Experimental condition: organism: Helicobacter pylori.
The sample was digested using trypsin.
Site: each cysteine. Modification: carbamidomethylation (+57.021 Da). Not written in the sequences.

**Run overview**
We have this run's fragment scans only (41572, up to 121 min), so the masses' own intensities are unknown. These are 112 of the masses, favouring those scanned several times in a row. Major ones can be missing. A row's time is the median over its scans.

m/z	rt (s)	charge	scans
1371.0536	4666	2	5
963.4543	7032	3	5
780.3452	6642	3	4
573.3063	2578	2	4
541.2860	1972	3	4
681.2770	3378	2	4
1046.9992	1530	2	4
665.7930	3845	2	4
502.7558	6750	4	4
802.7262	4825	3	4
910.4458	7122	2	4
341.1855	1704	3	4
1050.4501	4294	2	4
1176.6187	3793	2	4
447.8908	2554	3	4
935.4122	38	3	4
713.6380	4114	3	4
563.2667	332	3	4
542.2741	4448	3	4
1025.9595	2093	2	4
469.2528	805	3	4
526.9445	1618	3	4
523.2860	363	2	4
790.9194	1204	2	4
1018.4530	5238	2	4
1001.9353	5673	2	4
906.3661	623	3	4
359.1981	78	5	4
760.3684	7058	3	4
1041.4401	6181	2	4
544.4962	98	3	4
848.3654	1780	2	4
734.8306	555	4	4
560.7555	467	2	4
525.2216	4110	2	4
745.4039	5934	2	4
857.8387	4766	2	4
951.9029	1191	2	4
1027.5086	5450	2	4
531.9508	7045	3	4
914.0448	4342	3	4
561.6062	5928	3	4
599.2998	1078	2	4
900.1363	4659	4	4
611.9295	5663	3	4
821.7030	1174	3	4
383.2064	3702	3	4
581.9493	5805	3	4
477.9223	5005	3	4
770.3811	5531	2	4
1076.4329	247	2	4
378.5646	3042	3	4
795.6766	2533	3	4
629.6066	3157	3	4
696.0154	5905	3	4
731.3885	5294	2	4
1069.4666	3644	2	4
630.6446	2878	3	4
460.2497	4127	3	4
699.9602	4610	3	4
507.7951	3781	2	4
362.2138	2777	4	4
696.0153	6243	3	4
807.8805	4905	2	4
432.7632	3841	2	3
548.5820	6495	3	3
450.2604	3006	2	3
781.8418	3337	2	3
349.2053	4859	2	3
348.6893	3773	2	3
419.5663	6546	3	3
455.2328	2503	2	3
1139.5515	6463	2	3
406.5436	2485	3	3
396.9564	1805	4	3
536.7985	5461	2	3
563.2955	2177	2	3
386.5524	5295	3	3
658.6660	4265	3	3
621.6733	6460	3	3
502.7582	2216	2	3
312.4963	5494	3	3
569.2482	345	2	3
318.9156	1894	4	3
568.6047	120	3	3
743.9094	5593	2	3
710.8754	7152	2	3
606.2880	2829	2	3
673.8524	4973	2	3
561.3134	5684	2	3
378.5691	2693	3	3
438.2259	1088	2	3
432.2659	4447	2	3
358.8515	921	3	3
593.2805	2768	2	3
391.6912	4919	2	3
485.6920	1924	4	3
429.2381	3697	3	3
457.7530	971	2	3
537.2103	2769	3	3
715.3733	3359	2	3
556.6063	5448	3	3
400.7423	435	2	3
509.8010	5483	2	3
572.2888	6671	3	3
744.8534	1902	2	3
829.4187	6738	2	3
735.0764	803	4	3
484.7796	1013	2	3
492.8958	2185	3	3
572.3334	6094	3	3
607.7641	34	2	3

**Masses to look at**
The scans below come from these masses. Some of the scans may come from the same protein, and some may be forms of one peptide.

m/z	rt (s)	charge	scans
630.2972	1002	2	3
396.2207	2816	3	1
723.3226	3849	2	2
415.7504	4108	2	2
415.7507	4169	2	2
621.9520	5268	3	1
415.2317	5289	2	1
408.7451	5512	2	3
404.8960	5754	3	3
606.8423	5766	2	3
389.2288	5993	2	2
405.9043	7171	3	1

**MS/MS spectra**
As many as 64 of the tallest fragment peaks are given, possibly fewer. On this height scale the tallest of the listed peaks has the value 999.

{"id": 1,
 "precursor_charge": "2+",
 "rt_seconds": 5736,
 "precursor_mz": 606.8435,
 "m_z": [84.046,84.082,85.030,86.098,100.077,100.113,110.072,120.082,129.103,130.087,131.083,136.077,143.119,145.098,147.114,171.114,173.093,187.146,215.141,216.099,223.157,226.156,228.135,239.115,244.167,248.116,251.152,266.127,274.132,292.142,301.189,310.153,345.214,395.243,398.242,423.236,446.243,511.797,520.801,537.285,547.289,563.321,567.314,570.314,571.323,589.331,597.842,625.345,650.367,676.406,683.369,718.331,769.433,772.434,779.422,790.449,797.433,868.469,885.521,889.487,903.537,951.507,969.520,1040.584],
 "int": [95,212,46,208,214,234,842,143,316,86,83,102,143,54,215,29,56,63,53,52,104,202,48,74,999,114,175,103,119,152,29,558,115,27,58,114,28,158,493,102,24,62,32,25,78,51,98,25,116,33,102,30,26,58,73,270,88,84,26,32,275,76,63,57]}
First choice: ATHLNLFATPK (99%)
Source protein: ABC transporter ATP-binding protein (F7218_07665, A0A1Q4IDR6)
What each peak is: 147.114 y1; 244.167 y2; 345.214 y3; 563.321 y5; 676.406 y6; 790.449 y7; 903.537 y8; 1040.584 y9; 520.801 y9^2; 571.323 y10^2; 173.093 b2; 310.153 b3; 423.236 b4; 537.285 b5; 650.367 b6; 797.433 b7; 868.469 b8; 969.520 b9; 129.103 y1-H2O; 130.087 y1-NH3; 226.156 y2-H2O; 398.242 y4-H2O; 772.434 y7-H2O; 885.521 y8-H2O; 511.797 y9-H2O^2; 292.142 b3-H2O; 779.422 b7-H2O; 951.507 b9-H2O; 145.098 a2; 395.243 a4; 597.842 parent-H2O^2; 223.157 internal HL-CO; 228.135 internal LN; 239.115 internal TH; 251.152 internal HL; 446.243 internal NLFA; 84.082 immonium K-NH3; 86.098 immonium L/I; 110.072 immonium H; 120.082 immonium F

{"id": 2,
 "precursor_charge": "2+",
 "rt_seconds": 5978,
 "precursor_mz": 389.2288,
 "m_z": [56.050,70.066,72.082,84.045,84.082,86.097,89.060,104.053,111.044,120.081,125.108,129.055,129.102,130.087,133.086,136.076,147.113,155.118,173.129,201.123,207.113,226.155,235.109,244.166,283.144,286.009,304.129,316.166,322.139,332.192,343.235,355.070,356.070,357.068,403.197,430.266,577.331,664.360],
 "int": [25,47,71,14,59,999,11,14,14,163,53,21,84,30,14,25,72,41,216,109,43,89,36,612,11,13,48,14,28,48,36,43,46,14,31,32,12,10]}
First choice: LSFSVPK (99%)
Source protein: ABC transporter ATP-binding protein (F7218_07665, A0A1Q4IDR6) (or a close relative)
What each peak is: 147.113 y1; 244.166 y2; 343.235 y3; 430.266 y4; 577.331 y5; 664.360 y6; 201.123 b2; 129.102 y1-H2O; 130.087 y1-NH3; 226.155 y2-H2O; 173.129 a2; 207.113 internal SF-CO; 235.109 internal SF; 304.129 internal SFS-H2O; 322.139 internal SFS; 70.066 immonium P; 72.082 immonium V; 84.082 immonium K-NH3; 86.097 immonium L/I; 120.081 immonium F

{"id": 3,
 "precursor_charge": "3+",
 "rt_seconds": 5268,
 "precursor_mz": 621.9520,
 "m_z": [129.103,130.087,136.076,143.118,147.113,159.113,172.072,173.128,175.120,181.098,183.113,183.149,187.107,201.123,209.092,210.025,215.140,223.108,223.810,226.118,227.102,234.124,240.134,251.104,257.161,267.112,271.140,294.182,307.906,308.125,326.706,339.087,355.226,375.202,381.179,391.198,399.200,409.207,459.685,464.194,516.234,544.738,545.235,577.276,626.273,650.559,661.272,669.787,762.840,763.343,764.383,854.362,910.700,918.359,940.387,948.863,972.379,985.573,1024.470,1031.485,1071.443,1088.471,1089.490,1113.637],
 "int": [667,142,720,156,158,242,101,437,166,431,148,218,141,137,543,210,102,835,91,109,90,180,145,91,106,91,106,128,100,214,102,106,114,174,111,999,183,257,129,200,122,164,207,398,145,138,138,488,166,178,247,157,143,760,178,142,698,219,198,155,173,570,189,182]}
First choice: EPLSVSYGINM[Oxidation]EEHDK (99%)
Source protein: Exodeoxyribonuclease III (A0A6F8EN41)
What each peak is: 147.113 y1; 399.200 y3; 918.359 y7; 459.685 y7^2; 516.234 y8^2; 1088.471 y9; 544.738 y9^2; 626.273 y10^2; 669.787 y11^2; 762.840 y13^2; 227.102 b2; 129.103 y1-H2O; 130.087 y1-NH3; 854.362 y7-CH4SO; 1024.470 y9-CH4SO; 1071.443 y9-NH3; 661.272 y11-NH3^2; 209.092 b2-H2O; 409.207 b4-H2O; 308.125 internal SYG; 136.076 immonium Y; 545.235 y9^2 13C; 763.343 y13^2 13C

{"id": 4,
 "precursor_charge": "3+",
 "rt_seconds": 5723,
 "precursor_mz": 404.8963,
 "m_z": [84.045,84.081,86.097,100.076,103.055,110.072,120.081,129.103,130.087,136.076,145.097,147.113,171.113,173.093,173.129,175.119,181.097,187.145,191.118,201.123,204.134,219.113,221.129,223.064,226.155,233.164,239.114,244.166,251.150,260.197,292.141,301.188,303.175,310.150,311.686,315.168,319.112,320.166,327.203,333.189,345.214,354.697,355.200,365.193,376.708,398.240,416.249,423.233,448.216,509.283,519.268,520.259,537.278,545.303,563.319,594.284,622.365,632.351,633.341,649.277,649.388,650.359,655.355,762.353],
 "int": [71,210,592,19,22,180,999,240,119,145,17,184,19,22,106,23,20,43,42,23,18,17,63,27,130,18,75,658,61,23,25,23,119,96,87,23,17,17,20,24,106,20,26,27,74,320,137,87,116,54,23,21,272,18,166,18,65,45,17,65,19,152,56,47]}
Same neutral mass as scan 1, in a different charge state and at about the same time. Recurring here: scan 1's b3, b4, b5, b6, y1, y2, y3 and y5.
First choice: ATHLNLFATPK (99%)
Source protein: ABC transporter ATP-binding protein (F7218_07665, A0A1Q4IDR6)
What each peak is: 147.113 y1; 244.166 y2; 345.214 y3; 416.249 y4; 563.319 y5; 173.093 b2; 310.150 b3; 423.233 b4; 537.278 b5; 650.359 b6; 129.103 y1-H2O; 130.087 y1-NH3; 226.155 y2-H2O; 327.203 y3-H2O; 398.240 y4-H2O; 545.303 y5-H2O; 292.141 b3-H2O; 519.268 b5-H2O; 520.259 b5-NH3; 632.351 b6-H2O; 633.341 b6-NH3; 145.097 a2; 509.283 a5; 622.365 a6; 191.118 internal FA-CO; 219.113 internal FA; 239.114 internal TH; 251.150 internal HL; 365.193 internal HLN; 84.081 immonium K-NH3; 86.097 immonium L/I; 110.072 immonium H; 120.081 immonium F

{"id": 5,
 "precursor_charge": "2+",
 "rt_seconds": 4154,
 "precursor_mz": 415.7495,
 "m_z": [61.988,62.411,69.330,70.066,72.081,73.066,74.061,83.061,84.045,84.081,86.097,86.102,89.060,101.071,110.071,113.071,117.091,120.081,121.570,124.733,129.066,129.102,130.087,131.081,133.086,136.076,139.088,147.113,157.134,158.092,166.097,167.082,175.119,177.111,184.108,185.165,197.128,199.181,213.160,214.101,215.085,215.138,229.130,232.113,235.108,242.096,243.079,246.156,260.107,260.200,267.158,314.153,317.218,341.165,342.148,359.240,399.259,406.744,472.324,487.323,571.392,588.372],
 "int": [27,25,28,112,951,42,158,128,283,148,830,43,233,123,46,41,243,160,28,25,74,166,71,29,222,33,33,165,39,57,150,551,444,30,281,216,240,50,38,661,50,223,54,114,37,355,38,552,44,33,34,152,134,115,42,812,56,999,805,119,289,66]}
First choice: QMVLLAR (99%)
Source protein: ABC transporter ATP-binding protein (F7218_07665, A0A1Q4IDR6) (or a close relative)
What each peak is: 175.119 y1; 246.156 y2; 359.240 y3; 472.324 y4; 571.392 y5; 260.107 b2; 158.092 y1-NH3; 229.130 y2-NH3; 242.096 b2-H2O; 243.079 b2-NH3; 341.165 b3-H2O; 342.148 b3-NH3; 101.071 a1; 232.113 a2; 406.744 parent-H2O^2; 185.165 internal VL-CO; 213.160 internal VL; 72.081 immonium V; 84.045 immonium Q-NH3; 86.097 immonium L/I

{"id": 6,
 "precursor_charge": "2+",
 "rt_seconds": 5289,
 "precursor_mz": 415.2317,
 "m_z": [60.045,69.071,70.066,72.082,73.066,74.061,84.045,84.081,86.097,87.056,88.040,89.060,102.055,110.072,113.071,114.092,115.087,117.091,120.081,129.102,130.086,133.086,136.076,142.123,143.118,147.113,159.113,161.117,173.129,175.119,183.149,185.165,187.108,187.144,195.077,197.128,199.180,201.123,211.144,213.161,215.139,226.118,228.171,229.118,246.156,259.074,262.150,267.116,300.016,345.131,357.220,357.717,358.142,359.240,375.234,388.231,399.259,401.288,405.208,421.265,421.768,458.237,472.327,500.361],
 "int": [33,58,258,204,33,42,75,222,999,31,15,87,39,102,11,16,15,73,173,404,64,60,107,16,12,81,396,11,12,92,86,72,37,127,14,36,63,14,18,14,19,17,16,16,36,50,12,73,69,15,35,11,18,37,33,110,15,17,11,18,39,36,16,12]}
Compared with scan 5, the neutral mass is about 1.04 Da lighter. Recurring here: scan 5's y1, y2, y3 and y4. Shifted by that mass: scan 5's b2 to 259.074.
First choice: [Gln->pyro-Glu]-QM[Oxidation]VLLAR (85%); else none of these (15%)
Source protein: ABC transporter ATP-binding protein (F7218_07665, A0A1Q4IDR6) (or a close relative)
What each peak is: 175.119 y1; 246.156 y2; 359.240 y3; 472.327 y4; 259.074 b2; 358.142 b3; 195.077 b2-CH4SO; 84.045 a1; 72.082 immonium V; 86.097 immonium L/I

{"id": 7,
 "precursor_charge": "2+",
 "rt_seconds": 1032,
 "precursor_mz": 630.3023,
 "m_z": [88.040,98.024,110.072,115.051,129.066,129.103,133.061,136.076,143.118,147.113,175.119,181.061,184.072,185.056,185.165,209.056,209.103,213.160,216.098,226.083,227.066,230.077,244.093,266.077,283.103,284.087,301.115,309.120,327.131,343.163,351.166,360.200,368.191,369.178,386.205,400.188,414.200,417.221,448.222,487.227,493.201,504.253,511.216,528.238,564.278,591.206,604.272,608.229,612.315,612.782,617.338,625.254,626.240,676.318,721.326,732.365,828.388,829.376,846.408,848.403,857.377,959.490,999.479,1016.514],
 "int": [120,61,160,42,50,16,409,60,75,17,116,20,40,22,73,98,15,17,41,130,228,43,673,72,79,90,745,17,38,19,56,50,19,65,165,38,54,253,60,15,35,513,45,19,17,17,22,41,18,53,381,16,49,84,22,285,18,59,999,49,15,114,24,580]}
First choice: DQGINDLSGGQR (99%)
Source protein: ABC transporter ATP-binding protein (F7218_07665, A0A1Q4IDR6) (or a close relative)
What each peak is: 175.119 y1; 360.200 y3; 417.221 y4; 504.253 y5; 617.338 y6; 732.365 y7; 846.408 y8; 959.490 y9; 1016.514 y10; 244.093 b2; 301.115 b3; 414.200 b4; 528.238 b5; 487.227 y5-NH3; 829.376 y8-NH3; 999.479 y10-NH3; 564.278 y11-NH3^2; 226.083 b2-H2O; 227.066 b2-NH3; 283.103 b3-H2O; 284.087 b3-NH3; 511.216 b5-NH3; 625.254 b6-H2O; 626.240 b6-NH3; 88.040 a1; 216.098 a2; 386.205 a4; 115.051 internal GG; 230.077 internal ND; 343.163 internal IND

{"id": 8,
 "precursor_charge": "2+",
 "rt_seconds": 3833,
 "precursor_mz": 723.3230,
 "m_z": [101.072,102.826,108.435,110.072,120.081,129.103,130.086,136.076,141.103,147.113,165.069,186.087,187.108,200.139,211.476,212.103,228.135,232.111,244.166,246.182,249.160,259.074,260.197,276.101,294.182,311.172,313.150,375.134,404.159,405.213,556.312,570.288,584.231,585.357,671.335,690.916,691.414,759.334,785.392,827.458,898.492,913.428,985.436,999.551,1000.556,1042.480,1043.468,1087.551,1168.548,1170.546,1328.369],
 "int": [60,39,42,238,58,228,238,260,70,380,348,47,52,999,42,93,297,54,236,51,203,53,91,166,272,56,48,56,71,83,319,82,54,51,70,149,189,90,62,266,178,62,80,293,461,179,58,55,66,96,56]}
First choice: M[Oxidation]QQEQNTFEFK (99%)
Source protein: Exodeoxyribonuclease III (A0A6F8EN41)
What each peak is: 147.113 y1; 294.182 y2; 570.288 y4; 671.335 y5; 785.392 y6; 913.428 y7; 1042.480 y8; 1170.546 y9; 276.101 b2; 404.159 b3; 129.103 y1-H2O; 130.086 y1-NH3; 405.213 y3-H2O; 212.103 b2-CH4SO; 259.074 b2-NH3; 101.072 immonium Q; 120.081 immonium F

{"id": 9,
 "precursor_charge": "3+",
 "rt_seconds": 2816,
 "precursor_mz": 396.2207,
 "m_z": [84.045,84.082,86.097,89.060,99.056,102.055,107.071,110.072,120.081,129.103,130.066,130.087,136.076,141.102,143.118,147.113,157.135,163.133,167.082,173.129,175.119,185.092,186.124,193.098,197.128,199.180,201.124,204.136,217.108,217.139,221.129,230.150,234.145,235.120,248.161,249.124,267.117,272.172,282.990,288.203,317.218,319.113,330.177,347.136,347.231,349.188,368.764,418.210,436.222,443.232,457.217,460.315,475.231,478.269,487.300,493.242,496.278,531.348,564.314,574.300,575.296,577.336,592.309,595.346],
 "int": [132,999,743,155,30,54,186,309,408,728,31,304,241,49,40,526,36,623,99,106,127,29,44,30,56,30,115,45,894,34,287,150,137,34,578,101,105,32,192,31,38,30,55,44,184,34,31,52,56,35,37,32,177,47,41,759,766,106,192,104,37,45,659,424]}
First choice: KGYSGVVTFTK (99%)
Source protein: Exodeoxyribonuclease III (A0A6F8EN41)
What each peak is: 147.113 y1; 248.161 y2; 496.278 y4; 595.346 y5; 186.124 b2; 349.188 b3; 436.222 b4; 493.242 b5; 592.309 b6; 129.103 y1-H2O; 130.087 y1-NH3; 230.150 y2-H2O; 478.269 y4-H2O; 577.336 y5-H2O; 418.210 b4-H2O; 475.231 b5-H2O; 574.300 b6-H2O; 564.314 a6; 173.129 internal VT-CO; 201.124 internal VT; 221.129 internal TF-CO; 249.124 internal TF; 84.082 immonium K-NH3; 120.081 immonium F; 136.076 immonium Y

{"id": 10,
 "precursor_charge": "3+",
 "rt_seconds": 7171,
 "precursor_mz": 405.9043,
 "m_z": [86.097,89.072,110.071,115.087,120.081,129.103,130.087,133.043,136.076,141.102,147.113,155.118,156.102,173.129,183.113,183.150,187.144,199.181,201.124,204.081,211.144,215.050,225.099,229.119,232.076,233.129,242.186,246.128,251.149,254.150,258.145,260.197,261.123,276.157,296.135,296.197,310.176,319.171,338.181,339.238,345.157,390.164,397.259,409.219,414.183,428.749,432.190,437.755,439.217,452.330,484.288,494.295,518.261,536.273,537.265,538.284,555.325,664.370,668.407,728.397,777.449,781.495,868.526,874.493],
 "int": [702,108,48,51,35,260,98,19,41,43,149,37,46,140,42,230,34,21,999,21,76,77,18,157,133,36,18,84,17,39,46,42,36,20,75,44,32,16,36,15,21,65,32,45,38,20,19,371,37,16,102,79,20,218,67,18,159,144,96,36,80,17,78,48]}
First choice: DILPLKPYEK (99%)
Source protein: ABC transporter ATP-binding protein (F7218_07665, A0A1Q4IDR6) (or a close relative)
What each peak is: 147.113 y1; 276.157 y2; 439.217 y3; 536.273 y4; 664.370 y5; 777.449 y6; 874.493 y7; 437.755 y7^2; 494.295 y8^2; 229.119 b2; 129.103 y1-H2O; 130.087 y1-NH3; 258.145 y2-H2O; 518.261 y4-H2O; 428.749 y7-H2O^2; 201.124 a2; 183.150 internal LP-CO; 211.144 internal LP; 233.129 internal PY-CO; 242.186 internal LK; 261.123 internal PY; 339.238 internal PLK; 390.164 internal PYE; 728.397 internal PLKPYE; 86.097 immonium L/I; 136.076 immonium Y

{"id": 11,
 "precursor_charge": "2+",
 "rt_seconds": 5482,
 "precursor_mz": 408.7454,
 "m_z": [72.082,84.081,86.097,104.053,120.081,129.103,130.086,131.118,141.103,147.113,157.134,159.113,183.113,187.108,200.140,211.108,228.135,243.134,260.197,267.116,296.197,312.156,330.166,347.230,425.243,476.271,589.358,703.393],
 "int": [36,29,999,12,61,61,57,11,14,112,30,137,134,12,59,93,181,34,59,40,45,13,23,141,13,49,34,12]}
First choice: LNLESLK (85%); else LNLESIK (10%)
The I/L forms fit the peaks equally well.
Source protein: ABC transporter ATP-binding protein (F7218_07665, A0A1Q4IDR6)
What each peak is, taking the likeliest candidate: 147.113 y1; 260.197 y2; 347.230 y3; 476.271 y4; 589.358 y5; 703.393 y6; 228.135 b2; 129.103 y1-H2O; 130.086 y1-NH3; 211.108 b2-NH3; 200.140 a2; 243.134 internal LE; 312.156 internal LES-H2O; 330.166 internal LES; 84.081 immonium K-NH3; 86.097 immonium L/I

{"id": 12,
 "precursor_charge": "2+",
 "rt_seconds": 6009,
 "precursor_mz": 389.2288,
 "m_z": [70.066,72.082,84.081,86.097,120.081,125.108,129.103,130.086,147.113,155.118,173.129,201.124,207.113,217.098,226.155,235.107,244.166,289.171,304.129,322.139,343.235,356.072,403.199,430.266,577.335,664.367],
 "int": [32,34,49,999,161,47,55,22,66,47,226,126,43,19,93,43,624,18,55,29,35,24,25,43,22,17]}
The same precursor as scan 2. Shared peaks include scan 2's b2, y1, y2, y3, y4, y5 and y6.
First choice: LSFSVPK (99%)
Source protein: ABC transporter ATP-binding protein (F7218_07665, A0A1Q4IDR6) (or a close relative)
What each peak is: 147.113 y1; 244.166 y2; 343.235 y3; 430.266 y4; 577.335 y5; 289.171 y5^2; 664.367 y6; 201.124 b2; 129.103 y1-H2O; 130.086 y1-NH3; 226.155 y2-H2O; 173.129 a2; 207.113 internal SF-CO; 217.098 internal SF-H2O; 235.107 internal SF; 304.129 internal SFS-H2O; 322.139 internal SFS; 70.066 immonium P; 72.082 immonium V; 84.081 immonium K-NH3; 86.097 immonium L/I; 120.081 immonium F

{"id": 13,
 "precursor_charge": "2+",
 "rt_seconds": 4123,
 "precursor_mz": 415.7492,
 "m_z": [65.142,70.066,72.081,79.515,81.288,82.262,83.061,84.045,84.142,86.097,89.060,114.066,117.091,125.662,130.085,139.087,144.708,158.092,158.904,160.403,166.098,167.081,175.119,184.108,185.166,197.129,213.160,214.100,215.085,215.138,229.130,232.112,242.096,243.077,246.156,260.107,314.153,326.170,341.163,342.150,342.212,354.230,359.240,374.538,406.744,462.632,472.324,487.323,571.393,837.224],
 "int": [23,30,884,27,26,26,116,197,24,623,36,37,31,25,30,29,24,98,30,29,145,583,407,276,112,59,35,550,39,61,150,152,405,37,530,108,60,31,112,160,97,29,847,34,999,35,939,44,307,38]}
The same precursor as scan 5. The peaks in common include scan 5's b2, y1, y2, y3, y4 and y5.
First choice: QMVLLAR (99%)
Source protein: ABC transporter ATP-binding protein (F7218_07665, A0A1Q4IDR6) (or a close relative)
What each peak is: 175.119 y1; 246.156 y2; 359.240 y3; 472.324 y4; 571.393 y5; 260.107 b2; 158.092 y1-NH3; 229.130 y2-NH3; 342.212 y3-NH3; 242.096 b2-H2O; 243.077 b2-NH3; 341.163 b3-H2O; 342.150 b3-NH3; 232.112 a2; 406.744 parent-H2O^2; 185.166 internal VL-CO; 213.160 internal VL; 72.081 immonium V; 84.045 immonium Q-NH3; 86.097 immonium L/I

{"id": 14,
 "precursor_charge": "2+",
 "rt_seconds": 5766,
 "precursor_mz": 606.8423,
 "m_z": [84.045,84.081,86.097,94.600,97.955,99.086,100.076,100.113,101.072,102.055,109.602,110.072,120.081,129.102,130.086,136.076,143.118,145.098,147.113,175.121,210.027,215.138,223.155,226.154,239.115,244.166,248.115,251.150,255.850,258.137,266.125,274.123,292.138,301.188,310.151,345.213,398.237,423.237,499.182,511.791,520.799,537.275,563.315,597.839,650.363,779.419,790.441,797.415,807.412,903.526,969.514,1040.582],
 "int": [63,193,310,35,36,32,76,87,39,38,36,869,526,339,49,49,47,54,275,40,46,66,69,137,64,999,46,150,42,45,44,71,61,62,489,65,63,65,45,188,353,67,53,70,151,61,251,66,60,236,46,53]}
The same precursor as scan 1. Shared peaks include scan 1's y1, y2, y3, y5, y7, y8, y9 and y9^2.
First choice: ATHLNLFATPK (99%)
Source protein: ABC transporter ATP-binding protein (F7218_07665, A0A1Q4IDR6)
What each peak is: 147.113 y1; 244.166 y2; 345.213 y3; 563.315 y5; 790.441 y7; 903.526 y8; 1040.582 y9; 520.799 y9^2; 310.151 b3; 423.237 b4; 537.275 b5; 650.363 b6; 797.415 b7; 969.514 b9; 129.102 y1-H2O; 130.086 y1-NH3; 226.154 y2-H2O; 398.237 y4-H2O; 511.791 y9-H2O^2; 292.138 b3-H2O; 779.419 b7-H2O; 145.098 a2; 597.839 parent-H2O^2; 223.155 internal HL-CO; 239.115 internal TH; 251.150 internal HL; 84.081 immonium K-NH3; 86.097 immonium L/I; 110.072 immonium H; 120.081 immonium F

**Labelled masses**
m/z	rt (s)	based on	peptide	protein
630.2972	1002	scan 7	DQGINDLSGGQR	ABC transporter ATP-binding protein (A0A1Q4IDR6) (or a close relative)
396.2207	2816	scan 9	KGYSGVVTFTK	Exodeoxyribonuclease III (A0A6F8EN41)
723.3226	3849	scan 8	M[Oxidation]QQEQNTFEFK	Exodeoxyribonuclease III (A0A6F8EN41)
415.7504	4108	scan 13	QMVLLAR	ABC transporter ATP-binding protein (A0A1Q4IDR6) (or a close relative)
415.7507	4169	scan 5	QMVLLAR	ABC transporter ATP-binding protein (A0A1Q4IDR6) (or a close relative)
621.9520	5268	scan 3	EPLSVSYGINM[Oxidation]EEHDK	Exodeoxyribonuclease III (A0A6F8EN41)
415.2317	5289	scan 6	[Gln->pyro-Glu]-QM[Oxidation]VLLAR	ABC transporter ATP-binding protein (A0A1Q4IDR6) (or a close relative)
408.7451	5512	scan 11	LNLESLK	ABC transporter ATP-binding protein (A0A1Q4IDR6)
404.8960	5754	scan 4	ATHLNLFATPK	ABC transporter ATP-binding protein (A0A1Q4IDR6)
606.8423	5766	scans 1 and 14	ATHLNLFATPK	ABC transporter ATP-binding protein (A0A1Q4IDR6)
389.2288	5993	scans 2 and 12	LSFSVPK	ABC transporter ATP-binding protein (A0A1Q4IDR6) (or a close relative)
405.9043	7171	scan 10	DILPLKPYEK	ABC transporter ATP-binding protein (A0A1Q4IDR6) (or a close relative)

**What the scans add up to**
- Scans 1, 2, 4, 5, 6, 7, 10, 11, 12, 13 and 14: 6 peptides of ABC transporter ATP-binding protein (F7218_07665, A0A1Q4IDR6). These scans cover residues 21-27, 66-75, 103-113 and 127-152 of its 255 residues. 4 of the peptides could also come from a close relative.
- Scans 3, 8 and 9: 3 peptides of Exodeoxyribonuclease III (A0A6F8EN41). These scans cover residues 38-48, 60-70 and 72-87 of its 250 residues.